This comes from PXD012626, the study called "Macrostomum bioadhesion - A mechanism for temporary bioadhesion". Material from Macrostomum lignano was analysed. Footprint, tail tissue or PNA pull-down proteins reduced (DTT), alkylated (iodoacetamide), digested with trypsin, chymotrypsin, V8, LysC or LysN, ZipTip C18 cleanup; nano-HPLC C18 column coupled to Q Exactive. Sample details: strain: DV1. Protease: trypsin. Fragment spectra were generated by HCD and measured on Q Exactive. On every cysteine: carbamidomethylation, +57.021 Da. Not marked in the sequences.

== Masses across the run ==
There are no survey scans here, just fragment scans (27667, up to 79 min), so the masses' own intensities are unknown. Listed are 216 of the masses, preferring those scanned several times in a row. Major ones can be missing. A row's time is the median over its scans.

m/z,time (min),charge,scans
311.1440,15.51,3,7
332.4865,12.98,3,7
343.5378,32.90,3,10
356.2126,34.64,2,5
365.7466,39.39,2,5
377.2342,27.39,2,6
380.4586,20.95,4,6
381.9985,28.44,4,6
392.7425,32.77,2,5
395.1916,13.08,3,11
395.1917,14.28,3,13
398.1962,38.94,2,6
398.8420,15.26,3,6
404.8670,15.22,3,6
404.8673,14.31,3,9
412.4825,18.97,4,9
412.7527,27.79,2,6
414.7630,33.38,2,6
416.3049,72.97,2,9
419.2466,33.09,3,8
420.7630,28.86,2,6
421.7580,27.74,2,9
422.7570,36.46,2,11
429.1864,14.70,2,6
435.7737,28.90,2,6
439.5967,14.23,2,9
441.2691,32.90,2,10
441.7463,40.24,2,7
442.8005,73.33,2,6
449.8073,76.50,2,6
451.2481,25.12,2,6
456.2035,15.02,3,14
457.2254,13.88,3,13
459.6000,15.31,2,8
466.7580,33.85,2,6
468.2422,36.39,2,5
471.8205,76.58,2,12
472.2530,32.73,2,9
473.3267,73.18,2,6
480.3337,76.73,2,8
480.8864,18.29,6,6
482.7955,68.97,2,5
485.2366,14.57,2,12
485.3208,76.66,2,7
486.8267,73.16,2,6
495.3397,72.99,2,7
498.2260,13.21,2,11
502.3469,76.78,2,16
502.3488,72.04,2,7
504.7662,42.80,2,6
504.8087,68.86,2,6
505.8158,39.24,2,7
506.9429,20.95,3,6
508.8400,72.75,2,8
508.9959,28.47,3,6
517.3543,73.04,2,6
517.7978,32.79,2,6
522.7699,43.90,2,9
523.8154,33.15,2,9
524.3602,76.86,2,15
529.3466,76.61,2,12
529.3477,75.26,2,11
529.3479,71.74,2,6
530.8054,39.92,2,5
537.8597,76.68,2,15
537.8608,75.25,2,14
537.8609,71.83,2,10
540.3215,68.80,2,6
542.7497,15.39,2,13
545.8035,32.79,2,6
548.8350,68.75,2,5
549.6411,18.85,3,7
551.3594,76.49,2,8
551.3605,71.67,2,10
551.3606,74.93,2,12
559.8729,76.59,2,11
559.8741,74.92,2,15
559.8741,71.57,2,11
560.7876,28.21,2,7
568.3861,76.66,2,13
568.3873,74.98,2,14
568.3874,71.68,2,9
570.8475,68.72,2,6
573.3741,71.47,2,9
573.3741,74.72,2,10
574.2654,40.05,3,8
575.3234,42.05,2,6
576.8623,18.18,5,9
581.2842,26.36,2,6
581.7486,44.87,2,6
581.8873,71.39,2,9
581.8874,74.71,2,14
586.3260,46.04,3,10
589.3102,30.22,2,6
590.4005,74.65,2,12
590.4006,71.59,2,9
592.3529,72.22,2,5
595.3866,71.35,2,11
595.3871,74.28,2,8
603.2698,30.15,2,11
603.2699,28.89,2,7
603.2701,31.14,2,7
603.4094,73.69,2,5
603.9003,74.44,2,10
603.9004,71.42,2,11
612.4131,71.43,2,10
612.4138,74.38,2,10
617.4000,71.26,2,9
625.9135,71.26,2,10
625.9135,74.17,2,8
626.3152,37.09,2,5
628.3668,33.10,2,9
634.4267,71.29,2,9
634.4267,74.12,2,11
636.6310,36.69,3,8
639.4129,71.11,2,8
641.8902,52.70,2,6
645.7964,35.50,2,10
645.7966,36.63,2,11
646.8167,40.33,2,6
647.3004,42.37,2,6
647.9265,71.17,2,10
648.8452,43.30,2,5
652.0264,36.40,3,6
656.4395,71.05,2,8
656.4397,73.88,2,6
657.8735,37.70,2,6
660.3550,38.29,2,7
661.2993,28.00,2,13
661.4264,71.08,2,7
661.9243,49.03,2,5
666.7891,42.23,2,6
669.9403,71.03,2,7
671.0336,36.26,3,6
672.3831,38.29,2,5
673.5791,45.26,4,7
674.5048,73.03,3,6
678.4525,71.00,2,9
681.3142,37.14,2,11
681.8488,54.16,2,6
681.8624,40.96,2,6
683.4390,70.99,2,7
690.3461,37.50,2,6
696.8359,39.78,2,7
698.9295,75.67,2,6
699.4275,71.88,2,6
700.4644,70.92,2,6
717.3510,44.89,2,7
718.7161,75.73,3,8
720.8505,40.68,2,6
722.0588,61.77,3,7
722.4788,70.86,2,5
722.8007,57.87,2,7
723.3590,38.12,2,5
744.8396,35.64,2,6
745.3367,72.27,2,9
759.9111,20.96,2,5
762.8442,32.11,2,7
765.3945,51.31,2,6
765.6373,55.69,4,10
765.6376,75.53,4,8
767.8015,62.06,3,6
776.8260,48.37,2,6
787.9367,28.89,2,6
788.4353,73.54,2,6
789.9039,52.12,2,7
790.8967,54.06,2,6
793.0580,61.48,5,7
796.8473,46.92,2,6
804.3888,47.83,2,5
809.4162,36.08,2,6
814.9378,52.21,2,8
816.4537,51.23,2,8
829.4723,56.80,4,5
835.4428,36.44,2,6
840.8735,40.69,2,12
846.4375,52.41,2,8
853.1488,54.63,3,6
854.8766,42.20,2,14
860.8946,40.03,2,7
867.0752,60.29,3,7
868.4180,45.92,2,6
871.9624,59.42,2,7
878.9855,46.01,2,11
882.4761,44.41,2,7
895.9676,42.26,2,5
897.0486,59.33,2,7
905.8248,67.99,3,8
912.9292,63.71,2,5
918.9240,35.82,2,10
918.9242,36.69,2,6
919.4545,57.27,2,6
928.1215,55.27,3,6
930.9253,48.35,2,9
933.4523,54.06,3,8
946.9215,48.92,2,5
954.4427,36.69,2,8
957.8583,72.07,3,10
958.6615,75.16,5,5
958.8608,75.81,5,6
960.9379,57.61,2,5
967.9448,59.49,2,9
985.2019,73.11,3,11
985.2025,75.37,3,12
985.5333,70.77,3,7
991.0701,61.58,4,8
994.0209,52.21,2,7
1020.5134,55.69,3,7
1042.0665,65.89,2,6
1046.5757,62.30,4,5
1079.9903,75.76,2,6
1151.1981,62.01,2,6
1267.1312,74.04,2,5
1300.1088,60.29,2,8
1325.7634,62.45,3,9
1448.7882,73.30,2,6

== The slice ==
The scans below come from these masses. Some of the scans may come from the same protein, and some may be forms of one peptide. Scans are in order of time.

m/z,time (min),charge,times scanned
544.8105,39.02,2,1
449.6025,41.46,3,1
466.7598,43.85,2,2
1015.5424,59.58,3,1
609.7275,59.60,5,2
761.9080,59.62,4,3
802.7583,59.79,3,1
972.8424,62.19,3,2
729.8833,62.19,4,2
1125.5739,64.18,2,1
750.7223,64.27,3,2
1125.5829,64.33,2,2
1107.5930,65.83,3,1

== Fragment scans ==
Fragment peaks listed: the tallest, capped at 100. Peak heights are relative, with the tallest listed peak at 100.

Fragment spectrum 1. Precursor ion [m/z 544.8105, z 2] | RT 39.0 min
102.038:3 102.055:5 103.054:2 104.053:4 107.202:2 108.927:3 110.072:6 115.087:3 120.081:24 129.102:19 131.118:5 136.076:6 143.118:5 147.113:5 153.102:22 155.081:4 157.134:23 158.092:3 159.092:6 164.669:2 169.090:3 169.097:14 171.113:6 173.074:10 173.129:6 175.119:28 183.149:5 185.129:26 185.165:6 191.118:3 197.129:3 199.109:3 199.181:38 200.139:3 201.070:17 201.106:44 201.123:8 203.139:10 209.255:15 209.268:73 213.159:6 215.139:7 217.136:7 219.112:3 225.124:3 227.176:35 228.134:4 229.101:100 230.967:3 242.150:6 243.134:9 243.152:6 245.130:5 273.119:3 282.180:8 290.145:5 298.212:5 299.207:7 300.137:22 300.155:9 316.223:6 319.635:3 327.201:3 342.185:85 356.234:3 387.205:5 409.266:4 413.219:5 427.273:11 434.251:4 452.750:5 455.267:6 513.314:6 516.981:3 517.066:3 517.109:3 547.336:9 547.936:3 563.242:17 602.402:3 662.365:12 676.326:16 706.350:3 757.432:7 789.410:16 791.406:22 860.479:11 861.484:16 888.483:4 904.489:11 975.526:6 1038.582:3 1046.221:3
Top candidate: LAIEDLMKR - 0.99
Peak annotations: y1 +R at 175.119 | y3 +MK at 434.251 | y4 +L at 547.336 | y5 +D at 662.365 | y6 +E at 791.406 | y7 +I at 904.489 | y7++ at 452.750 | y8 +A at 975.526 | b2 +LA at 185.129 | b3 +I at 298.212 | y1-NH3 at 158.092 | y6-H2O++ at 387.205 | a2 at 157.134 | E immonium at 102.055 | M immonium at 104.053

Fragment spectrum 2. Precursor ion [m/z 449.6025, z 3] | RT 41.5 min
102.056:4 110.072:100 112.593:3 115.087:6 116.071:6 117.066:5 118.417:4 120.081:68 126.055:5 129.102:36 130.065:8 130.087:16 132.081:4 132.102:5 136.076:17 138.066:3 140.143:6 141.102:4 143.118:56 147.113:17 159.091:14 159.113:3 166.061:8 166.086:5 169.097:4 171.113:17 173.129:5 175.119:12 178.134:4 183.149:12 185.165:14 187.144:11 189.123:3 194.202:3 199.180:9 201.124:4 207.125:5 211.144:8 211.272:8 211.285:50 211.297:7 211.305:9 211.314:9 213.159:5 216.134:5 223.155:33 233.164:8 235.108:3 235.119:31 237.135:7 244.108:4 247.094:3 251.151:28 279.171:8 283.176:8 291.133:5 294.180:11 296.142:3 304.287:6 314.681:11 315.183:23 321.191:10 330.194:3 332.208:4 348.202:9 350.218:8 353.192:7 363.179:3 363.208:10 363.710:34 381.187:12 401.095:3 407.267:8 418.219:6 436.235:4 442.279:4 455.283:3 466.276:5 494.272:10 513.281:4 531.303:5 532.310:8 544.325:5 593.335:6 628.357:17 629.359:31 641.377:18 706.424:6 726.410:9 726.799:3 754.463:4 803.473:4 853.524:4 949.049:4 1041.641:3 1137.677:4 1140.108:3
Top candidate: GSVHIVLPHLFK - 0.99
Peak annotations: y1 +K at 147.113 | y2 +F at 294.180 | y3 +L at 407.267 | y4 +H at 544.325 | y5 +P at 641.377 | y5++ at 321.191 | y6 +L at 754.463 | y7 +V at 853.524 | b4 at 381.187 | b5 +I at 494.272 | b6 +V at 593.335 | b7 +L at 706.424 | b8 +P at 803.473 | y1-H2O at 129.102 | y1-NH3 at 130.087 | b4-H2O at 363.179 | a2 at 117.066 | a3 at 216.134 | a4 at 353.192 | a5 at 466.276 | int LPH at 348.202 | int VHI at 350.218 | H immonium at 110.072 | F immonium at 120.081

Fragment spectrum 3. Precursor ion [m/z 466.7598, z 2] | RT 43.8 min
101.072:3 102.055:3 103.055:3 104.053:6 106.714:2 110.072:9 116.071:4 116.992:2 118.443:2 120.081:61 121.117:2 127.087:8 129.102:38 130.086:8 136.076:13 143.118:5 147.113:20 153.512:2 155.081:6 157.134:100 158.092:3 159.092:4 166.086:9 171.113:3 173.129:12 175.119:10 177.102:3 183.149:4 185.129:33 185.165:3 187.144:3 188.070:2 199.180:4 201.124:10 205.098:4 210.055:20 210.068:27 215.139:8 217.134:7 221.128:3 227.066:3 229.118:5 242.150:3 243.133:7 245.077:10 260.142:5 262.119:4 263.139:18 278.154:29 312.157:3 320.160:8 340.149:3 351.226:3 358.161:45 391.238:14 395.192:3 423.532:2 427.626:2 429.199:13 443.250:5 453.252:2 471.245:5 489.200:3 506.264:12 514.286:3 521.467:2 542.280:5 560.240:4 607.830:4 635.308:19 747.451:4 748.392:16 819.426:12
Against scan 1, this peptide measures about 156.10 Da lighter. Shared peaks include that scan's b2. Shifted by that mass: that scan's y3 to 278.154 (y2 here), y4 to 391.238 (y3 here), y5 to 506.264 (y4 here), y6 to 635.308 (y5 here), y7 to 748.392 (y6 here).
Top candidate: LAIEDLMK - 0.99
Peak annotations: y1 +K at 147.113 | y2 +M at 278.154 | y3 +L at 391.238 | y4 +D at 506.264 | y5 +E at 635.308 | y6 +I at 748.392 | y7 +A at 819.426 | b2 +LA at 185.129 | b5 +IED at 542.280 | y1-H2O at 129.102 | y1-NH3 at 130.086 | y2-H2O at 260.142 | a2 at 157.134 | a5 at 514.286 | int IED-H2O at 340.149 | int IED at 358.161 | int AIED at 429.199 | int IEDL at 471.245 | int EDLM at 489.200 | E immonium at 102.055 | M immonium at 104.053

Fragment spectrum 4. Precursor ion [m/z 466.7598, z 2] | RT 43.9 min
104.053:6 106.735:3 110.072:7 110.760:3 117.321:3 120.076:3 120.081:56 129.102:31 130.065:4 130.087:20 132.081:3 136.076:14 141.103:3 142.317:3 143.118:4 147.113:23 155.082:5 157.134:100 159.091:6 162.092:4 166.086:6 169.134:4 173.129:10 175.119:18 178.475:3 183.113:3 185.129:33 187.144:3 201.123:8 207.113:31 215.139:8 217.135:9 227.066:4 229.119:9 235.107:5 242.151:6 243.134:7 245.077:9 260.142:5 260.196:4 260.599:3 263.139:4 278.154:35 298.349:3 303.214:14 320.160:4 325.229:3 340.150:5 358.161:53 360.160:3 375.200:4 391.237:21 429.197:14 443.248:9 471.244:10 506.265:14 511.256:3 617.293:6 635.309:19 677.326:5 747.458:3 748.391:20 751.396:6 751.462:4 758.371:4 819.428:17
Same precursor as scan 3 and at about the same time. The peaks in common include that scan's b2, y1, y2, y3, y4, y5, y6 and y7.
Top candidate: LAIEDLMK - 0.99
Peak annotations: y1 +K at 147.113 | y2 +M at 278.154 | y3 +L at 391.237 | y4 +D at 506.265 | y5 +E at 635.309 | y6 +I at 748.391 | y7 +A at 819.428 | b2 +LA at 185.129 | y1-H2O at 129.102 | y1-NH3 at 130.087 | y2-H2O at 260.142 | y5-H2O at 617.293 | a2 at 157.134 | int DL-CO at 201.123 | int IE-CO at 215.139 | int ED-H2O at 227.066 | int DL at 229.119 | int IE at 243.134 | int ED at 245.077 | int IED-H2O at 340.150 | int IED at 358.161 | int DLM at 360.160 | int AIED at 429.197 | int IEDL at 471.244 | M immonium at 104.053

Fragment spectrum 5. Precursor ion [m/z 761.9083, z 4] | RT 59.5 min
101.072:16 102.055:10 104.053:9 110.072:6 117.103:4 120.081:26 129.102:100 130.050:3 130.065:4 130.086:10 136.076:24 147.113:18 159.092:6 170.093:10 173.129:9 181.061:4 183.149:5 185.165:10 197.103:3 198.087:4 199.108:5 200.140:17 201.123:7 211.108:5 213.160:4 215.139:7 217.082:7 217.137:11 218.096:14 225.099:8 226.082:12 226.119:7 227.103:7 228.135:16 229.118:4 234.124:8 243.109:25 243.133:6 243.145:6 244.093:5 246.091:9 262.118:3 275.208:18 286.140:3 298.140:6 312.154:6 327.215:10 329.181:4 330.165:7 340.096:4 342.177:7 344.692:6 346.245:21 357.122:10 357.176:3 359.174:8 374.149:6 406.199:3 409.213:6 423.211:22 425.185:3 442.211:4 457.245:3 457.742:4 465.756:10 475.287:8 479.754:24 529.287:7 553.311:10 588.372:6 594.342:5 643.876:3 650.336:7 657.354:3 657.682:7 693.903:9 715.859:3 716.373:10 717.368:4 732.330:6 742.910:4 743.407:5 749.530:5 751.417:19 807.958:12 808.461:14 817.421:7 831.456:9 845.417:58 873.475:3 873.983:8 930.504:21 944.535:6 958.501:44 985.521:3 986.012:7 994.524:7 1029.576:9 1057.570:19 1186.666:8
Top candidate: IGRPEYELVQNMIDTVNKLNELEAKK - 0.99
Peak annotations: y1 +K at 147.113 | y2 +K at 275.208 | y3 +A at 346.245 | y4 +E at 475.287 | y5 +L at 588.372 | y7 +NE at 831.456 | y8 +L at 944.535 | y12++ at 693.903 | y13++ +D at 751.417 | y14++ +I at 807.958 | y15++ +M at 873.475 | y16++ +N at 930.504 | y17++ +Q at 994.524 | b3 +IGR at 327.215 | b5 +PE at 553.311 | b6 +Y at 716.373 | b7 +E at 845.417 | b7++ at 423.211 | b8 +L at 958.501 | b8++ at 479.754 | b9 +V at 1057.570 | b9++ at 529.287 | b11++ +QN at 650.336 | b12++ +M at 715.859 | y1-H2O at 129.102 | y1-NH3 at 130.086 | y13-NH3++ at 742.910 | y17-H2O++ at 985.521 | y17-NH3++ at 986.012 | a7 at 817.421 | a9 at 1029.576 | int TV-CO at 173.129 | int LV-CO at 185.165 | int PE-CO at 199.108 | int AK at 200.140 | int TV at 201.123 | int LV at 213.160 | int EL-CO at 215.139 | int DT at 217.082 | int NM-CO at 218.096 | int NE-H2O at 226.082 | int PE at 227.103 | int VQ at 228.135 | int ID at 229.118 | int QN at 243.109 | int EL at 243.133 | int NK at 243.145 | int NE at 244.093 | int NM at 246.091 | int IDT-H2O at 312.154 | int EAK at 329.181 | int IDT at 330.165 | int VQN at 342.177 | int LNE at 357.176 | int NMI at 359.174 | int QNM at 374.149 | int YEL at 406.199 | Q immonium at 101.072 | E immonium at 102.055 | M immonium at 104.053 | Y immonium at 136.076 | y13-NH3++ 13C at 743.407 | y14++ 13C at 808.461

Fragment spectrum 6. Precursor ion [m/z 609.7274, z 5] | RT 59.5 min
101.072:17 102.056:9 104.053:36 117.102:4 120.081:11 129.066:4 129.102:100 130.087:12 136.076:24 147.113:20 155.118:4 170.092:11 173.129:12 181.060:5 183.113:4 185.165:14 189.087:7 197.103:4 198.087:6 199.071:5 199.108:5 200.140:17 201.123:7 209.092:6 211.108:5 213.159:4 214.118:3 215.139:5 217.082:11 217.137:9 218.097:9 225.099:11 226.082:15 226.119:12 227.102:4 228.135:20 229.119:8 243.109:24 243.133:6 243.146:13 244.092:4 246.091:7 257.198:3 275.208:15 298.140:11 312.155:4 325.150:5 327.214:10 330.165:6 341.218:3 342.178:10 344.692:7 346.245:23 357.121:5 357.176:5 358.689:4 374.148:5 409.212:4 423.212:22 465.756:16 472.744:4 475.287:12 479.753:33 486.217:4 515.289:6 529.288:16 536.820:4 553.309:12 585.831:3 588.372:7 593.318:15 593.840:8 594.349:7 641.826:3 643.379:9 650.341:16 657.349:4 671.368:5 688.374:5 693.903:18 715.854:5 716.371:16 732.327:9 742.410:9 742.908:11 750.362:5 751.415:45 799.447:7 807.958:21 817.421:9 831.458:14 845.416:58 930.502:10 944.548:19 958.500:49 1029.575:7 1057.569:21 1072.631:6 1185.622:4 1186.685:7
Same neutral mass as scan 5, in a different charge state and at about the same time. Shared peaks include scan 5's y4, y5, y7, y8, y12++, y13++, y14++ and y16++.
Top candidate: IGRPEYELVQNMIDTVNKLNELEAKK - 0.99
Peak annotations: y1 +K at 147.113 | y2 +K at 275.208 | y3 +A at 346.245 | y4 +E at 475.287 | y5 +L at 588.372 | y7 +NE at 831.458 | y8 +L at 944.548 | y9 +K at 1072.631 | y9++ at 536.820 | y10 +N at 1186.685 | y10++ at 593.840 | y11++ +V at 643.379 | y12++ +T at 693.903 | y13++ +D at 751.415 | y14++ +I at 807.958 | y16++ +NM at 930.502 | b3 +IGR at 327.214 | b5 +PE at 553.309 | b6 +Y at 716.371 | b6++ at 358.689 | b7 +E at 845.416 | b7++ at 423.212 | b8 +L at 958.500 | b8++ at 479.753 | b9 +V at 1057.569 | b9++ at 529.288 | b10 +Q at 1185.622 | b10++ at 593.318 | b11++ +N at 650.341 | b12++ +M at 715.854 | y1-H2O at 129.102 | y1-NH3 at 130.087 | y2-H2O at 257.198 | y13-H2O++ at 742.410 | y13-NH3++ at 742.908 | y14-NH3++ at 799.447 | b11-NH3++ at 641.826 | a6 at 688.374 | a7 at 817.421 | a9 at 1029.575 | int TV-CO at 173.129 | int TV-H2O at 183.113 | int LV-CO at 185.165 | int DT-CO at 189.087 | int DT-H2O at 199.071 | int PE-CO at 199.108 | int AK at 200.140 | int TV at 201.123 | int PE-H2O at 209.092 | int LV at 213.159 | int VN at 214.118 | int EL-CO at 215.139 | int DT at 217.082 | int NM-CO at 218.097 | int NE-H2O at 226.082 | int PE at 227.102 | int VQ at 228.135 | int ID at 229.119 | int QN at 243.109 | int EL at 243.133 | int NK at 243.146 | int NE at 244.092 | int NM at 246.091 | int IDT-H2O at 312.155 | int IDT at 330.165 | int LVQ at 341.218 | int VQN at 342.178 | int LNE at 357.176 | int QNM at 374.148 | int NELE at 486.217 | Q immonium at 101.072 | E immonium at 102.056 | M immonium at 104.053 | Y immonium at 136.076

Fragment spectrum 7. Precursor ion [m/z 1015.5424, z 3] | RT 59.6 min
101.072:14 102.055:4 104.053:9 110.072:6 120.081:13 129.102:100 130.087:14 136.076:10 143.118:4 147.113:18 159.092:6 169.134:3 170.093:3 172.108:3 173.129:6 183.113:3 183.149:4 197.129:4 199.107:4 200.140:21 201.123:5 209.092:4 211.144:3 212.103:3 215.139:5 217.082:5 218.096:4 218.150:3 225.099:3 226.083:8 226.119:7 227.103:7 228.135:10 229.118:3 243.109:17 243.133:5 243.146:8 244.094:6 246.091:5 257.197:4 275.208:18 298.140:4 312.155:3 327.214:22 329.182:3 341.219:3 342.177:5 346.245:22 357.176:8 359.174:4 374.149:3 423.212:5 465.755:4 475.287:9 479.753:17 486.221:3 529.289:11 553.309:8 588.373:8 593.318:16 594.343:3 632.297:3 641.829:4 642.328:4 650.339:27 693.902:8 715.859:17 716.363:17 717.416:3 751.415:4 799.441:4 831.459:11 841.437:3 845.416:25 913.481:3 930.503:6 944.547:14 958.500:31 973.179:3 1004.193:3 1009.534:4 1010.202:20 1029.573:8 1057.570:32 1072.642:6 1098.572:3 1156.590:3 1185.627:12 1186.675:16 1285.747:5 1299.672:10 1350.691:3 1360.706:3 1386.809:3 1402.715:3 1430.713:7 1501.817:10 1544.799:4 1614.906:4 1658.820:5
Same neutral mass as scan 5, at another charge and at about the same time. Shared peaks include scan 5's y3, y4, y5, y7, y8, y12++, y13++ and y16++.
Top candidate: IGRPEYELVQNMIDTVNKLNELEAKK - 0.99
Peak annotations: y1 +K at 147.113 | y2 +K at 275.208 | y3 +A at 346.245 | y4 +E at 475.287 | y5 +L at 588.373 | y6 +E at 717.416 | y7 +N at 831.459 | y8 +L at 944.547 | y9 +K at 1072.642 | y10 +N at 1186.675 | y11 +V at 1285.747 | y12 +T at 1386.809 | y12++ at 693.902 | y13 +D at 1501.817 | y13++ at 751.415 | y14 +I at 1614.906 | y16++ +NM at 930.503 | b3 +IGR at 327.214 | b5 +PE at 553.309 | b7 +YE at 845.416 | b7++ at 423.212 | b8 +L at 958.500 | b8++ at 479.753 | b9 +V at 1057.570 | b9++ at 529.289 | b10 +Q at 1185.627 | b10++ at 593.318 | b11 +N at 1299.672 | b11++ at 650.339 | b12 +M at 1430.713 | b12++ at 715.859 | b14 +ID at 1658.820 | y1-H2O at 129.102 | y1-NH3 at 130.087 | y2-H2O at 257.197 | y14-NH3++ at 799.441 | y23-H2O++ at 1350.691 | b11-NH3++ at 641.829 | b19-H2O++ at 1098.572 | a2 at 143.118 | a9 at 1029.573 | a12 at 1402.715 | parent-H2O+++ at 1009.534 | int TV-CO at 173.129 | int TV-H2O at 183.113 | int PE-CO at 199.107 | int AK at 200.140 | int TV at 201.123 | int PE-H2O at 209.092 | int EL-CO at 215.139 | int DT at 217.082 | int NM-CO at 218.096 | int NE-H2O at 226.083 | int PE at 227.103 | int VQ at 228.135 | int ID at 229.118 | int QN at 243.109 | int EL at 243.133 | int NK at 243.146 | int NE at 244.094 | int NM at 246.091 | int EAK at 329.182 | int LVQ at 341.219 | int VQN at 342.177 | int LNE at 357.176 | int NMI at 359.174 | int QNM at 374.149 | int NELE at 486.221 | int PEYEL at 632.297 | Q immonium at 101.072 | E immonium at 102.055 | M immonium at 104.053 | Y immonium at 136.076 | b11-NH3++ 13C at 642.328 | b12++ 13C at 716.363

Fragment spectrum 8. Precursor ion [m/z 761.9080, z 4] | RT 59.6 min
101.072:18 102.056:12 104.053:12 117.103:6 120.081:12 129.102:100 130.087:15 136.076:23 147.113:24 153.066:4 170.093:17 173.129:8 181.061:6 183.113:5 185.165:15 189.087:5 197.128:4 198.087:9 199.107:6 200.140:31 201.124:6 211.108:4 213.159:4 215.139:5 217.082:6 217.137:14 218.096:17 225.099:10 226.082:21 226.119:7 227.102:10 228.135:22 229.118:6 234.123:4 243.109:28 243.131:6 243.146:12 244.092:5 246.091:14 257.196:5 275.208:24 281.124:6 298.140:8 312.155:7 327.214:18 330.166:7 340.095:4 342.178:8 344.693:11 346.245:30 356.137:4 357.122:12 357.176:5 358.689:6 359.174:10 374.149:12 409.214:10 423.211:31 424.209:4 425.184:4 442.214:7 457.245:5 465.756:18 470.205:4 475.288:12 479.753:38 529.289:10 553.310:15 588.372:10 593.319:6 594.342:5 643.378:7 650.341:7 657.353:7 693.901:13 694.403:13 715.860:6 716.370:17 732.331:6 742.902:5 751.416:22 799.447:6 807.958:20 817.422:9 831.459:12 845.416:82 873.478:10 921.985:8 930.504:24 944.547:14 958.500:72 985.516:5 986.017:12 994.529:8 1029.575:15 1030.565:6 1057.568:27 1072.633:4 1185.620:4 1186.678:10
The same precursor as scan 5 and at about the same time. The peaks in common include scan 5's y7, y8, y12++, y13++, y14++, y15++, y16++ and y17++.
Top candidate: IGRPEYELVQNMIDTVNKLNELEAKK - 0.99
Peak annotations: y1 +K at 147.113 | y2 +K at 275.208 | y3 +A at 346.245 | y4 +E at 475.288 | y5 +L at 588.372 | y7 +NE at 831.459 | y8 +L at 944.547 | y9 +K at 1072.633 | y10 +N at 1186.678 | y11++ +V at 643.378 | y12++ +T at 693.901 | y13++ +D at 751.416 | y14++ +I at 807.958 | y15++ +M at 873.478 | y16++ +N at 930.504 | y17++ +Q at 994.529 | b3 +IGR at 327.214 | b5 +PE at 553.310 | b6 +Y at 716.370 | b6++ at 358.689 | b7 +E at 845.416 | b7++ at 423.211 | b8 +L at 958.500 | b8++ at 479.753 | b9 +V at 1057.568 | b9++ at 529.289 | b10 +Q at 1185.620 | b10++ at 593.319 | b11++ +N at 650.341 | b12++ +M at 715.860 | y1-H2O at 129.102 | y1-NH3 at 130.087 | y2-H2O at 257.196 | y13-NH3++ at 742.902 | y14-NH3++ at 799.447 | y16-NH3++ at 921.985 | y17-H2O++ at 985.516 | y17-NH3++ at 986.017 | a7 at 817.422 | a9 at 1029.575 | int TV-CO at 173.129 | int TV-H2O at 183.113 | int LV-CO at 185.165 | int DT-CO at 189.087 | int PE-CO at 199.107 | int AK at 200.140 | int TV at 201.124 | int LV at 213.159 | int DT at 217.082 | int NM-CO at 218.096 | int NE-H2O at 226.082 | int PE at 227.102 | int VQ at 228.135 | int ID at 229.118 | int QN at 243.109 | int NK at 243.146 | int NE at 244.092 | int NM at 246.091 | int IDT-H2O at 312.155 | int IDT at 330.166 | int VQN at 342.178 | int LNE at 357.176 | int NMI at 359.174 | int QNM at 374.149 | Q immonium at 101.072 | E immonium at 102.056 | M immonium at 104.053 | Y immonium at 136.076 | y12++ 13C at 694.403

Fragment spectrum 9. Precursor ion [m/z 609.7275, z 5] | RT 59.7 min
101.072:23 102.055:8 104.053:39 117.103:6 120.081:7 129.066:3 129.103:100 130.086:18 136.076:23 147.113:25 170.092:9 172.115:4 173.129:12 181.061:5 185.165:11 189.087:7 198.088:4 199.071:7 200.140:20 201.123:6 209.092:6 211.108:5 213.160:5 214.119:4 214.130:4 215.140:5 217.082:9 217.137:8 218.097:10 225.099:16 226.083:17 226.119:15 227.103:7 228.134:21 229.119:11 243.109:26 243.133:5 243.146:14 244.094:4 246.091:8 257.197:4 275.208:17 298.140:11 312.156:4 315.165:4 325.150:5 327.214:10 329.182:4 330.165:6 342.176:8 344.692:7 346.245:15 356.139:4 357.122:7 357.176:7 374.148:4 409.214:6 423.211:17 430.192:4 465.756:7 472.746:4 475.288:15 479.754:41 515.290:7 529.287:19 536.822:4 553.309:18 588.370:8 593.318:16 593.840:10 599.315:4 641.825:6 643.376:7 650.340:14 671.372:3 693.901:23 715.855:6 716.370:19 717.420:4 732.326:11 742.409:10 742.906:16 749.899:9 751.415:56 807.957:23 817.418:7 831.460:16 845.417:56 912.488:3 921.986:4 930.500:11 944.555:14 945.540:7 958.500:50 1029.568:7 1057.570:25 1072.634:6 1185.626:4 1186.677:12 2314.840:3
The same precursor as scan 6 and at about the same time. Recurring here: that scan's y9++, y10, y10++, y11++, y12++, y13++, y14++ and y16++.
Top candidate: IGRPEYELVQNMIDTVNKLNELEAKK - 0.99
Peak annotations: y1 +K at 147.113 | y2 +K at 275.208 | y3 +A at 346.245 | y4 +E at 475.288 | y5 +L at 588.370 | y6 +E at 717.420 | y7 +N at 831.460 | y9 +KL at 1072.634 | y9++ at 536.822 | y10 +N at 1186.677 | y10++ at 593.840 | y11++ +V at 643.376 | y12++ +T at 693.901 | y13++ +D at 751.415 | y14++ +I at 807.957 | y16++ +NM at 930.500 | b3 +IGR at 327.214 | b5 +PE at 553.309 | b6 +Y at 716.370 | b7 +E at 845.417 | b7++ at 423.211 | b8 +L at 958.500 | b8++ at 479.754 | b9 +V at 1057.570 | b9++ at 529.287 | b10 +Q at 1185.626 | b10++ at 593.318 | b11++ +N at 650.340 | b12++ +M at 715.855 | y1-H2O at 129.103 | y1-NH3 at 130.086 | y2-H2O at 257.197 | y13-H2O++ at 742.409 | y13-NH3++ at 742.906 | y16-NH3++ at 921.986 | b11-NH3++ at 641.825 | a7 at 817.418 | a9 at 1029.568 | int TV-CO at 173.129 | int LV-CO at 185.165 | int DT-CO at 189.087 | int DT-H2O at 199.071 | int AK at 200.140 | int TV at 201.123 | int PE-H2O at 209.092 | int LV at 213.160 | int VN at 214.119 | int GR at 214.130 | int EL-CO at 215.140 | int DT at 217.082 | int NM-CO at 218.097 | int NE-H2O at 226.083 | int PE at 227.103 | int VQ at 228.134 | int ID at 229.119 | int QN at 243.109 | int EL at 243.133 | int NK at 243.146 | int NE at 244.094 | int NM at 246.091 | int IDT-H2O at 312.156 | int TVN at 315.165 | int EAK at 329.182 | int IDT at 330.165 | int VQN at 342.176 | int LNE at 357.176 | int QNM at 374.148 | int DTVN at 430.192 | Q immonium at 101.072 | E immonium at 102.055 | M immonium at 104.053 | Y immonium at 136.076

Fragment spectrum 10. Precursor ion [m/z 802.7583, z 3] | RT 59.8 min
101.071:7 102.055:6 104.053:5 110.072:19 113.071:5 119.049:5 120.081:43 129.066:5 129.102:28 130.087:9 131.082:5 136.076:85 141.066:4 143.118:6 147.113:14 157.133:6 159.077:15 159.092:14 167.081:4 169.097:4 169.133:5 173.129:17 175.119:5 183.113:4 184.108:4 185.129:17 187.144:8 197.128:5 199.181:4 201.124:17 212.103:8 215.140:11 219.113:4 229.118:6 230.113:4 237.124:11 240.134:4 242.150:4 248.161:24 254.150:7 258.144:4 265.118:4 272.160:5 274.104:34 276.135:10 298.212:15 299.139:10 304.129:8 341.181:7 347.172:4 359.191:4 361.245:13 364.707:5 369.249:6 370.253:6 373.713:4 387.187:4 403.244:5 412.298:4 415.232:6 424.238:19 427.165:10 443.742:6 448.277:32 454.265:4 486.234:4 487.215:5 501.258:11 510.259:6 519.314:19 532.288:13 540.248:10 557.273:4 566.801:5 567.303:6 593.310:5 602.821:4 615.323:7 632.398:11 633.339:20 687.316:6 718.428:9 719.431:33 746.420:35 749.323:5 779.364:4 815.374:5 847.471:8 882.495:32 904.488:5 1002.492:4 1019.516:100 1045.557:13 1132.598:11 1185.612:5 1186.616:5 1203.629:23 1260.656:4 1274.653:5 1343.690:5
Top candidate: RVFETLTGDLAGTYYSLASLTK - 0.99
Peak annotations: y1 +K at 147.113 | y2 +T at 248.161 | y3 +L at 361.245 | y4 +S at 448.277 | y5 +A at 519.314 | y6 +L at 632.398 | y7 +S at 719.431 | y8 +Y at 882.495 | y9 +Y at 1045.557 | y12 +AGT at 1274.653 | b3 +RVF at 403.244 | b4 +E at 532.288 | b5 +T at 633.339 | b6 +L at 746.420 | b6++ at 373.713 | b7 +T at 847.471 | b7++ at 424.238 | b8 +G at 904.488 | b9 +D at 1019.516 | b9++ at 510.259 | b10 +L at 1132.598 | b10++ at 566.801 | b11 +A at 1203.629 | b12 +G at 1260.656 | y1-H2O at 129.102 | y1-NH3 at 130.087 | b5-H2O at 615.323 | b6-H2O++ at 364.707 | b7-H2O++ at 415.232 | b8-H2O++ at 443.742 | b9-H2O++ at 501.258 | b11-NH3 at 1186.616 | b13-H2O at 1343.690 | a6 at 718.428 | int AG-CO at 101.071 | int AG at 129.066 | int TG-CO at 131.082 | int TG-H2O at 141.066 | int LA-CO at 157.133 | int TG at 159.077 | int SL-CO at 173.129 | int SL-H2O at 183.113 | int LA at 185.129 | int TL-CO at 187.144 | int TL-H2O at 197.128 | int SL at 201.124 | int AGT-H2O at 212.103 | int TL at 215.140 | int DL at 229.118 | int AGT at 230.113 | int TY-CO at 237.124 | int LAG at 242.150 | int LTG-H2O at 254.150 | int TY at 265.118 | int LTG at 272.160 | int TGD at 274.104 | int SLAS at 359.191 | int LTGD at 387.187 | E immonium at 102.055 | F immonium at 120.081 | Y immonium at 136.076 | b10++ 13C at 567.303

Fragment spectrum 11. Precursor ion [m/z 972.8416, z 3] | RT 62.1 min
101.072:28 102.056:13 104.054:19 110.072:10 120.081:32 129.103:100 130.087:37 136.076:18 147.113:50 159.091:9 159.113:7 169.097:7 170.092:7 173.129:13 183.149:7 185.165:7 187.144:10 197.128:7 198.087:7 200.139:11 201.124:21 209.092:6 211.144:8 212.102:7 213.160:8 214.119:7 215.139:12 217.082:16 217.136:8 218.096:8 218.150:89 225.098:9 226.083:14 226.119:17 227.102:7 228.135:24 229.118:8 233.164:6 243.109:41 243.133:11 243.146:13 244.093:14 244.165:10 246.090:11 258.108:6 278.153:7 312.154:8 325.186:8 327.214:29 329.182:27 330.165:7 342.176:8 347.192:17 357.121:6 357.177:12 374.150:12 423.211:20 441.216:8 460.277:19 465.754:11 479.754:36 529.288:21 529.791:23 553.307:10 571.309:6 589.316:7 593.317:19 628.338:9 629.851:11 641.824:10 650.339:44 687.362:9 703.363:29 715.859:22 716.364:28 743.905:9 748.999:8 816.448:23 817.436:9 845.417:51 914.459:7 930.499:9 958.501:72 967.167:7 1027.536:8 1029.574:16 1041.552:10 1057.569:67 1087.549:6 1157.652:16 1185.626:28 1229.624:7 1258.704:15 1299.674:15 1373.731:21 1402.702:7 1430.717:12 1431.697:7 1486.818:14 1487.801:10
Against scan 6, this peptide measures about 128.10 Da lighter. Recurring here: that scan's b8++, b9, b9++, b10, b10++, b11++, b12++ and y1. Shifted by that mass: that scan's y3 to 218.150 (y2 here), y4 to 347.192 (y3 here), y5 to 460.277 (y4 here), y7 to 703.363 (y6 here), y8 to 816.448 (y7 here).
Top candidate: IGRPEYELVQNMIDTVNKLNELEAK - 0.99
Peak annotations: y1 +K at 147.113 | y2 +A at 218.150 | y3 +E at 347.192 | y4 +L at 460.277 | y5 +E at 589.316 | y6 +N at 703.363 | y7 +L at 816.448 | y9++ +NK at 529.791 | y10 +V at 1157.652 | y11 +T at 1258.704 | y11++ at 629.851 | y12 +D at 1373.731 | y12++ at 687.362 | y13 +I at 1486.818 | y13++ at 743.905 | b3 +IGR at 327.214 | b5 +PE at 553.307 | b7 +YE at 845.417 | b7++ at 423.211 | b8 +L at 958.501 | b8++ at 479.754 | b9 +V at 1057.569 | b9++ at 529.288 | b10 +Q at 1185.626 | b10++ at 593.317 | b11 +N at 1299.674 | b11++ at 650.339 | b12 +M at 1430.717 | b12++ at 715.859 | y1-H2O at 129.103 | y1-NH3 at 130.087 | y2-H2O at 200.139 | y2-NH3 at 201.124 | y3-H2O at 329.182 | y3-NH3 at 330.165 | y5-H2O at 571.309 | y9-NH3 at 1041.552 | b11-NH3++ at 641.824 | a8 at 930.499 | a9 at 1029.574 | parent-NH3+++ at 967.167 | int LV-CO at 185.165 | int PE-H2O at 209.092 | int LV at 213.160 | int VN at 214.119 | int EL-CO at 215.139 | int DT at 217.082 | int NM-CO at 218.096 | int NE-H2O at 226.083 | int PE at 227.102 | int VQ at 228.135 | int ID at 229.118 | int QN at 243.109 | int EL at 243.133 | int NK at 243.146 | int NE at 244.093 | int NM at 246.090 | int VQN at 342.176 | int LNE at 357.177 | int QNM at 374.150 | Q immonium at 101.072 | E immonium at 102.056 | M immonium at 104.054 | Y immonium at 136.076 | b12++ 13C at 716.364

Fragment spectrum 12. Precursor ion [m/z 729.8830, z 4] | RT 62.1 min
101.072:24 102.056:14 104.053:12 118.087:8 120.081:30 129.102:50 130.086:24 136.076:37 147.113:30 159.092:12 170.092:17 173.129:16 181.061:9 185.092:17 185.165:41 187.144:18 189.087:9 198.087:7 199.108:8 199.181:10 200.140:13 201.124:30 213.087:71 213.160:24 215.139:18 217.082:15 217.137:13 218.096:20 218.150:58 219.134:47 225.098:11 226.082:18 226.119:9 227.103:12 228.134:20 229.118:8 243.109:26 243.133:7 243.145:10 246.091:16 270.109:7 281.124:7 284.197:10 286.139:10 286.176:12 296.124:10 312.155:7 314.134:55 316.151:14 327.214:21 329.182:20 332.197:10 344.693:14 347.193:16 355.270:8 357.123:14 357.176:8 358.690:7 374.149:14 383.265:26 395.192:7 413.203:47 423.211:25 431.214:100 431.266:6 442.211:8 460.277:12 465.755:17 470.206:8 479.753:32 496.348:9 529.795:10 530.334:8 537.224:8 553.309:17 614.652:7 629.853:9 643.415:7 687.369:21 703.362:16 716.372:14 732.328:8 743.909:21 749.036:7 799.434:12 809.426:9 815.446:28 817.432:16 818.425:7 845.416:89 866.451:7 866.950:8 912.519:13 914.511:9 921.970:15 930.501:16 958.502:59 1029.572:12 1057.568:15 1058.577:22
Same neutral mass as scan 11, at another charge and at about the same time. Recurring here: scan 11's y2, y3, y4, y6, y9++, y11++, y12++ and y13++.
Top candidate: IGRPEYELVQNMIDTVNKLNELEAK - 0.99
Peak annotations: y1 +K at 147.113 | y2 +A at 218.150 | y3 +E at 347.193 | y4 +L at 460.277 | y6 +NE at 703.362 | y9 +NKL at 1058.577 | y9++ at 529.795 | y11++ +TV at 629.853 | y12++ +D at 687.369 | y13++ +I at 743.909 | y14++ +M at 809.426 | y15++ +N at 866.451 | b3 +IGR at 327.214 | b5 +PE at 553.309 | b6 +Y at 716.372 | b6++ at 358.690 | b7 +E at 845.416 | b7++ at 423.211 | b8 +L at 958.502 | b8++ at 479.753 | b9 +V at 1057.568 | y1-H2O at 129.102 | y1-NH3 at 130.086 | y2-H2O at 200.140 | y2-NH3 at 201.124 | y3-H2O at 329.182 | y16-NH3++ at 921.970 | a8 at 930.501 | a9 at 1029.572 | int DTV at 316.151 | int LNE at 357.176 | int QNM at 374.149 | Q immonium at 101.072 | E immonium at 102.056 | M immonium at 104.053 | Y immonium at 136.076 | y15++ 13C at 866.950

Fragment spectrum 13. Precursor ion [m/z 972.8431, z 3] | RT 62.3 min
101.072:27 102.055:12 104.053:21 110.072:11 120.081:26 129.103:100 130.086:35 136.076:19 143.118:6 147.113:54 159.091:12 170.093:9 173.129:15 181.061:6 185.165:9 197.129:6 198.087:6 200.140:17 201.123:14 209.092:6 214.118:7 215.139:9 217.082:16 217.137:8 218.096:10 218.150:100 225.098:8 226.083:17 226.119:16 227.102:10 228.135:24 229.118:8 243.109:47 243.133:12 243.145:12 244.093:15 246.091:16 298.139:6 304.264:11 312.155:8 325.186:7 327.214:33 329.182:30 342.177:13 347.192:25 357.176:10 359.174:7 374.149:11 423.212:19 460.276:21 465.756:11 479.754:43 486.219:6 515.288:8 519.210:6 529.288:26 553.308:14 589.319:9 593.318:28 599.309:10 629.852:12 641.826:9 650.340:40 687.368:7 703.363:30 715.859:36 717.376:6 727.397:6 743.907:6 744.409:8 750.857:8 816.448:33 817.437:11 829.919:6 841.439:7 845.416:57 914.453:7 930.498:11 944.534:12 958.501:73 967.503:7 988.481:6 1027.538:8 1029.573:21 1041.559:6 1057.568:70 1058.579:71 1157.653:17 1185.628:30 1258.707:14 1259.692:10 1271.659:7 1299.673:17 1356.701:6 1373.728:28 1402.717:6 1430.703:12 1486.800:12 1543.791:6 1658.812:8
The same precursor as scan 11 and at about the same time. Recurring here: that scan's y7, y10, y11, y11++, y12, y12++, y13 and y13++.
Top candidate: IGRPEYELVQNMIDTVNKLNELEAK - 0.99
Peak annotations: y1 +K at 147.113 | y2 +A at 218.150 | y3 +E at 347.192 | y4 +L at 460.276 | y5 +E at 589.319 | y6 +N at 703.363 | y7 +L at 816.448 | y8 +K at 944.534 | y9 +N at 1058.579 | y10 +V at 1157.653 | y11 +T at 1258.707 | y11++ at 629.852 | y12 +D at 1373.728 | y12++ at 687.368 | y13 +I at 1486.800 | y13++ at 743.907 | b3 +IGR at 327.214 | b5 +PE at 553.308 | b7 +YE at 845.416 | b7++ at 423.212 | b8 +L at 958.501 | b8++ at 479.754 | b9 +V at 1057.568 | b9++ at 529.288 | b10 +Q at 1185.628 | b10++ at 593.318 | b11 +N at 1299.673 | b11++ at 650.340 | b12 +M at 1430.703 | b12++ at 715.859 | b13 +I at 1543.791 | b14 +D at 1658.812 | b14++ at 829.919 | y1-H2O at 129.103 | y1-NH3 at 130.086 | y2-H2O at 200.140 | y2-NH3 at 201.123 | y3-H2O at 329.182 | y9-NH3 at 1041.559 | y12-NH3 at 1356.701 | b11-NH3++ at 641.826 | a2 at 143.118 | a9 at 1029.573 | a12 at 1402.717 | int PE-H2O at 209.092 | int VN at 214.118 | int EL-CO at 215.139 | int DT at 217.082 | int NM-CO at 218.096 | int NE-H2O at 226.083 | int PE at 227.102 | int VQ at 228.135 | int ID at 229.118 | int QN at 243.109 | int EL at 243.133 | int NK at 243.145 | int NE at 244.093 | int NM at 246.091 | int VQN at 342.177 | int LNE at 357.176 | int NMI at 359.174 | int QNM at 374.149 | int NELE at 486.219 | int PEYE at 519.210 | Q immonium at 101.072 | E immonium at 102.055 | M immonium at 104.053 | Y immonium at 136.076 | y13++ 13C at 744.409

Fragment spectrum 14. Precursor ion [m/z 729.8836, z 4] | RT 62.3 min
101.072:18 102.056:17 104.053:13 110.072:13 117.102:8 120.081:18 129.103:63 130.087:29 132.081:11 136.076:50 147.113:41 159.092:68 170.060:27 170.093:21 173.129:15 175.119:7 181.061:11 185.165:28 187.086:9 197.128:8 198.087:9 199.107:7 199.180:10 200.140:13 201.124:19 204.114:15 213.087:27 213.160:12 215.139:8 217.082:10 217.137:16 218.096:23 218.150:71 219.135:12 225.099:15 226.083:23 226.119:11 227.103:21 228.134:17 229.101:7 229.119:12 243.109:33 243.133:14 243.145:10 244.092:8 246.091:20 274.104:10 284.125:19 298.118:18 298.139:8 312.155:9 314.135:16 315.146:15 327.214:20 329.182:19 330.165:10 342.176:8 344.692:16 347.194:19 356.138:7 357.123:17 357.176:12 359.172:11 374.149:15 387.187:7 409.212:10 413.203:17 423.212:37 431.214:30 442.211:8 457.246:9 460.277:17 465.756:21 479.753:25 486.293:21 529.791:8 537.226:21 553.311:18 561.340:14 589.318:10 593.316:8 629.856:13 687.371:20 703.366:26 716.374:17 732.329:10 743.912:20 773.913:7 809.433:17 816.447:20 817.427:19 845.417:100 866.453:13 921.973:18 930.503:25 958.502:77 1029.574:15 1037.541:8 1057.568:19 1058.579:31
The same neutral mass as scan 13, at another charge and at about the same time. Recurring here: that scan's y4, y5, y6, y7, y9, y11++, y12++ and y13++.
Top candidate: IGRPEYELVQNMIDTVNKLNELEAK - 0.99
Peak annotations: y1 +K at 147.113 | y2 +A at 218.150 | y3 +E at 347.194 | y4 +L at 460.277 | y5 +E at 589.318 | y6 +N at 703.366 | y7 +L at 816.447 | y9 +NK at 1058.579 | y11++ +TV at 629.856 | y12++ +D at 687.371 | y13++ +I at 743.912 | y14++ +M at 809.433 | y15++ +N at 866.453 | b3 +IGR at 327.214 | b5 +PE at 553.311 | b6 +Y at 716.374 | b7 +E at 845.417 | b7++ at 423.212 | b8 +L at 958.502 | b8++ at 479.753 | b9 +V at 1057.568 | b10++ +Q at 593.316 | y1-H2O at 129.103 | y1-NH3 at 130.087 | y2-H2O at 200.140 | y2-NH3 at 201.124 | y3-H2O at 329.182 | y3-NH3 at 330.165 | y16-NH3++ at 921.973 | a7 at 817.427 | a8 at 930.503 | a9 at 1029.574 | int LV-CO at 185.165 | int PE-CO at 199.107 | int LV at 213.160 | int EL-CO at 215.139 | int DT at 217.082 | int NM-CO at 218.096 | int NE-H2O at 226.083 | int PE at 227.103 | int VQ at 228.134 | int ID at 229.119 | int QN at 243.109 | int EL at 243.133 | int NK at 243.145 | int NE at 244.092 | int NM at 246.091 | int VQN at 342.176 | int LNE at 357.176 | int NMI at 359.172 | int QNM at 374.149 | Q immonium at 101.072 | E immonium at 102.056 | M immonium at 104.053 | Y immonium at 136.076

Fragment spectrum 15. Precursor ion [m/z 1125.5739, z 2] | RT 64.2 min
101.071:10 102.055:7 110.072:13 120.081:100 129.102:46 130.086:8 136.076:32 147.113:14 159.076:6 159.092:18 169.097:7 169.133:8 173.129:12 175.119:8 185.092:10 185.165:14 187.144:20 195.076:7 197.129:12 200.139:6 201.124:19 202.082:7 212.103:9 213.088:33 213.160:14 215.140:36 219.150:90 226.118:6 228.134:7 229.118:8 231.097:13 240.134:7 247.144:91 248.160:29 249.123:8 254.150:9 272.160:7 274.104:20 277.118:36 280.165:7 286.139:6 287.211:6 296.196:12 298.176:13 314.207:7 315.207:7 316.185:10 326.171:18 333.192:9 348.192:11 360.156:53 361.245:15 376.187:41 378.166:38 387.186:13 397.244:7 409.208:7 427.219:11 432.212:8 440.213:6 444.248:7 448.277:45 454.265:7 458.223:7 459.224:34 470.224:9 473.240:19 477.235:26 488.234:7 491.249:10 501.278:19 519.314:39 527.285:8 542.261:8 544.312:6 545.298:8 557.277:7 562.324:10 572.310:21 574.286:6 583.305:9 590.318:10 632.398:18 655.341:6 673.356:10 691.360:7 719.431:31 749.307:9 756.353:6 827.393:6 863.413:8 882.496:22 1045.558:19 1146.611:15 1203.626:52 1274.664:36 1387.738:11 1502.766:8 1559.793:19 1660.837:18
Compared with scan 10, the neutral mass is about 156.12 Da lighter. Shared peaks include that scan's y3, y4, y5, y6, y7, y8, y9 and y12. Moved by the same mass: scan 10's b7 to 691.360 (b6 here), b9 to 863.413 (b8 here).
Top candidate: VFETLTGDLAGTYYSLASLTK - 0.90
Peak annotations: y1 +K at 147.113 | y2 +T at 248.160 | y3 +L at 361.245 | y4 +S at 448.277 | y5 +A at 519.314 | y6 +L at 632.398 | y7 +S at 719.431 | y8 +Y at 882.496 | y9 +Y at 1045.558 | y10 +T at 1146.611 | y11 +G at 1203.626 | y12 +A at 1274.664 | y13 +L at 1387.738 | y14 +D at 1502.766 | y15 +G at 1559.793 | y16 +T at 1660.837 | b2 +VF at 247.144 | b3 +E at 376.187 | b4 +T at 477.235 | b5 +L at 590.318 | b6 +T at 691.360 | b8 +GD at 863.413 | y1-H2O at 129.102 | y1-NH3 at 130.086 | b4-H2O at 459.224 | b5-H2O at 572.310 | b6-H2O at 673.356 | a2 at 219.150 | a3 at 348.192 | a5 at 562.324 | int TG at 159.076 | int SL-CO at 173.129 | int TL-CO at 187.144 | int TL-H2O at 197.129 | int SL at 201.124 | int ET-H2O at 213.088 | int TL at 215.140 | int DL at 229.118 | int ET at 231.097 | int FE-CO at 249.123 | int LTG-H2O at 254.150 | int LTG at 272.160 | int TGD at 274.104 | int FE at 277.118 | int GDL at 286.139 | int TLT-H2O at 298.176 | int TLT at 316.185 | int FET-H2O at 360.156 | int FET at 378.166 | int LTGD at 387.186 | int FETL at 491.249 | E immonium at 102.055 | F immonium at 120.081 | Y immonium at 136.076

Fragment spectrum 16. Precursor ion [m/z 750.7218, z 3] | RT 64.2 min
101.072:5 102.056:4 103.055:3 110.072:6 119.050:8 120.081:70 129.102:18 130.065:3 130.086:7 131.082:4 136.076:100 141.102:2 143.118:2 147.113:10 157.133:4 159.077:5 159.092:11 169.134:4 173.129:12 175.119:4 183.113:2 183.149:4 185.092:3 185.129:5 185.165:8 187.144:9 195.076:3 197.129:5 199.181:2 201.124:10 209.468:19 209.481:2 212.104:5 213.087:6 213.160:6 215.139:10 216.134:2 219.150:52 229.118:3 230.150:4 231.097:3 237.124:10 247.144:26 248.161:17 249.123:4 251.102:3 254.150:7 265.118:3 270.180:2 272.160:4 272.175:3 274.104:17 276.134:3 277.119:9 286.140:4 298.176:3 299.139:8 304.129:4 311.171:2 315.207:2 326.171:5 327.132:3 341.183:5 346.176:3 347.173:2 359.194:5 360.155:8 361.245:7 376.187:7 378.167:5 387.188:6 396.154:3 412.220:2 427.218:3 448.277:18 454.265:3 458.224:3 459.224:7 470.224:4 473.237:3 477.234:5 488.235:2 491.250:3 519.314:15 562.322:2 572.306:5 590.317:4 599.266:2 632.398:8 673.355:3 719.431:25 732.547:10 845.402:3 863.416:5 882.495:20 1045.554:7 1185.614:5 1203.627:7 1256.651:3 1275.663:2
Same neutral mass as scan 15, in a different charge state and at about the same time. The peaks in common include scan 15's y3, y4, y5, y6, y7, y8, y9 and y11.
Top candidate: VFETLTGDLAGTYYSLASLTK - 0.99
Peak annotations: y1 +K at 147.113 | y2 +T at 248.161 | y3 +L at 361.245 | y4 +S at 448.277 | y5 +A at 519.314 | y6 +L at 632.398 | y7 +S at 719.431 | y8 +Y at 882.495 | y9 +Y at 1045.554 | y11 +GT at 1203.627 | b2 +VF at 247.144 | b3 +E at 376.187 | b4 +T at 477.234 | b5 +L at 590.317 | b8 +TGD at 863.416 | y1-H2O at 129.102 | y1-NH3 at 130.086 | y2-H2O at 230.150 | y11-H2O at 1185.614 | y12-H2O at 1256.651 | b4-H2O at 459.224 | b5-H2O at 572.306 | b6-H2O at 673.355 | b8-H2O at 845.402 | a2 at 219.150 | a5 at 562.322 | int TG-CO at 131.082 | int LA-CO at 157.133 | int TG at 159.077 | int SL-CO at 173.129 | int SL-H2O at 183.113 | int LA at 185.129 | int TL-CO at 187.144 | int TL-H2O at 197.129 | int SL at 201.124 | int ET-H2O at 213.087 | int TL at 215.139 | int DL at 229.118 | int ET at 231.097 | int TY-CO at 237.124 | int FE-CO at 249.123 | int YS at 251.102 | int LTG-H2O at 254.150 | int TY at 265.118 | int LTG at 272.160 | int TGD at 274.104 | int FE at 277.119 | int GDL at 286.140 | int YY-CO at 299.139 | int YY at 327.132 | int SLAS at 359.194 | int FET-H2O at 360.155 | int FET at 378.167 | int LTGD at 387.188 | int FETL at 491.250 | E immonium at 102.056 | F immonium at 120.081 | Y immonium at 136.076

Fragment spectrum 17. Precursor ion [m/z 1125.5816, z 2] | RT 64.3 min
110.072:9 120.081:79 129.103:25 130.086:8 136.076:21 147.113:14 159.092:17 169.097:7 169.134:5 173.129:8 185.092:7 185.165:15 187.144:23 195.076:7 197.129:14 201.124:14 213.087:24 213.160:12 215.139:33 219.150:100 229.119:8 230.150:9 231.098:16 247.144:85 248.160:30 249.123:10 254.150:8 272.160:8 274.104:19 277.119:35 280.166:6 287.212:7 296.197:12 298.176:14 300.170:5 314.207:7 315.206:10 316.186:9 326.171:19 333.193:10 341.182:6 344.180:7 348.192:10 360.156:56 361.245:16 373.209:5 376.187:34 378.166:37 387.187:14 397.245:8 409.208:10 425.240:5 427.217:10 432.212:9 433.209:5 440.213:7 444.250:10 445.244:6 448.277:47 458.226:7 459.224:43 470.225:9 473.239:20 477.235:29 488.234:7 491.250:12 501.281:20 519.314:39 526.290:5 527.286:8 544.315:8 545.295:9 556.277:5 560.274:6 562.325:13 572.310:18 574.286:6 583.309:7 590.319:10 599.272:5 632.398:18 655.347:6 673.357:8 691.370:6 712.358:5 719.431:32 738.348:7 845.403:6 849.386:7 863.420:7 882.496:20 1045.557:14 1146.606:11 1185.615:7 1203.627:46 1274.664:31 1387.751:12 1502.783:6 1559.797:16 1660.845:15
Same neutral mass as scan 16, at another charge and at about the same time. Shared peaks include that scan's y3, y4, y5, y6, y7, y8, y9 and y11.
Top candidate: VFETLTGDLAGTYYSLASLTK - 0.99
Peak annotations: y1 +K at 147.113 | y2 +T at 248.160 | y3 +L at 361.245 | y4 +S at 448.277 | y5 +A at 519.314 | y6 +L at 632.398 | y7 +S at 719.431 | y8 +Y at 882.496 | y9 +Y at 1045.557 | y10 +T at 1146.606 | y11 +G at 1203.627 | y12 +A at 1274.664 | y13 +L at 1387.751 | y14 +D at 1502.783 | y15 +G at 1559.797 | y16 +T at 1660.845 | b2 +VF at 247.144 | b3 +E at 376.187 | b4 +T at 477.235 | b5 +L at 590.319 | b6 +T at 691.370 | b8 +GD at 863.420 | y1-H2O at 129.103 | y1-NH3 at 130.086 | y2-H2O at 230.150 | y11-H2O at 1185.615 | b4-H2O at 459.224 | b5-H2O at 572.310 | b6-H2O at 673.357 | b8-H2O at 845.403 | a2 at 219.150 | a3 at 348.192 | a5 at 562.325 | int SL-CO at 173.129 | int TL-CO at 187.144 | int TL-H2O at 197.129 | int SL at 201.124 | int ET-H2O at 213.087 | int TL at 215.139 | int DL at 229.119 | int ET at 231.098 | int FE-CO at 249.123 | int LTG-H2O at 254.150 | int LTG at 272.160 | int TGD at 274.104 | int FE at 277.119 | int TLT-H2O at 298.176 | int TLT at 316.186 | int ETL-H2O at 326.171 | int ETL at 344.180 | int FET-H2O at 360.156 | int TLTG at 373.209 | int FET at 378.166 | int LTGD at 387.187 | int FETL at 491.250 | F immonium at 120.081 | Y immonium at 136.076

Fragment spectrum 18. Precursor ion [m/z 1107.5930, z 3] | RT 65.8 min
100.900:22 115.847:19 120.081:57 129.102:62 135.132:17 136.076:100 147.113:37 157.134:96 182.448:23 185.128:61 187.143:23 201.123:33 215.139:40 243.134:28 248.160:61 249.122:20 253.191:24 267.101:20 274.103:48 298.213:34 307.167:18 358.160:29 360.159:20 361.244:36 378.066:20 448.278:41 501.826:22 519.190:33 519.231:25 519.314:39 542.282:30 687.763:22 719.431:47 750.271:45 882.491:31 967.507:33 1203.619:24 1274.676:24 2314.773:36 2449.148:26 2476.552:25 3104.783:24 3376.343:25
Top candidate: LAIEDLMKRVFETLTGDLAGTYYSLASLTK isolated at M+1 - 0.90
Peak annotations: y1 +K at 147.113 | y2 +T at 248.160 | y3 +L at 361.244 | y4 +S at 448.278 | y5 +A at 519.314 | y7 +SL at 719.431 | y8 +Y at 882.491 | y11 +GTY at 1203.619 | y12 +A at 1274.676 | b2 +LA at 185.128 | b3 +I at 298.213 | b5 +ED at 542.282 | y1-H2O at 129.102 | a2 at 157.134 | int TL-CO at 187.143 | int SL at 201.123 | int TL at 215.139 | int IE at 243.134 | int TGD at 274.103 | int IED at 358.160 | int DLM at 360.159 | F immonium at 120.081 | Y immonium at 136.076

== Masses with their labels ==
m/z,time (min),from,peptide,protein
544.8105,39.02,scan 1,LAIEDLMKR,Arginine kinase (A0A267GWT9)
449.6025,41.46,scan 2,GSVHIVLPHLFK,Arginine kinase (A0A267GWT9)
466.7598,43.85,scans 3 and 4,LAIEDLMK,Arginine kinase (A0A267GWT9)
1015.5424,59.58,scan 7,IGRPEYELVQNMIDTVNKLNELEAKK,Arginine kinase (A0A267GWT9)
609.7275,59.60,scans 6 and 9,IGRPEYELVQNMIDTVNKLNELEAKK,Arginine kinase (A0A267GWT9)
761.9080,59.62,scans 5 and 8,IGRPEYELVQNMIDTVNKLNELEAKK,Arginine kinase (A0A267GWT9)
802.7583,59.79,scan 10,RVFETLTGDLAGTYYSLASLTK,Arginine kinase (A0A267GWT9)
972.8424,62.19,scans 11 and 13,IGRPEYELVQNMIDTVNKLNELEAK,Arginine kinase (A0A267GWT9)
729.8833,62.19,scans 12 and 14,IGRPEYELVQNMIDTVNKLNELEAK,Arginine kinase (A0A267GWT9)
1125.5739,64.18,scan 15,VFETLTGDLAGTYYSLASLTK,Arginine kinase (A0A267GWT9)
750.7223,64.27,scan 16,VFETLTGDLAGTYYSLASLTK,Arginine kinase (A0A267GWT9)
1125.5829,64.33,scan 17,VFETLTGDLAGTYYSLASLTK,Arginine kinase (A0A267GWT9)
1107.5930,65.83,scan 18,LAIEDLMKRVFETLTGDLAGTYYSLASLTK isolated at M+1,Arginine kinase (A0A267GWT9)

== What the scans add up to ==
- Scans 1, 2, 3, 4, 5, 6, 7, 8, 9, 10, 11, 12, 13, 14, 15, 16, 17 and 18: 8 peptides of Arginine kinase (BOX15_Mlig012848g1, A0A267GWT9). These scans cover residues 148-177, 291-302 and 342-367 of its 367 residues.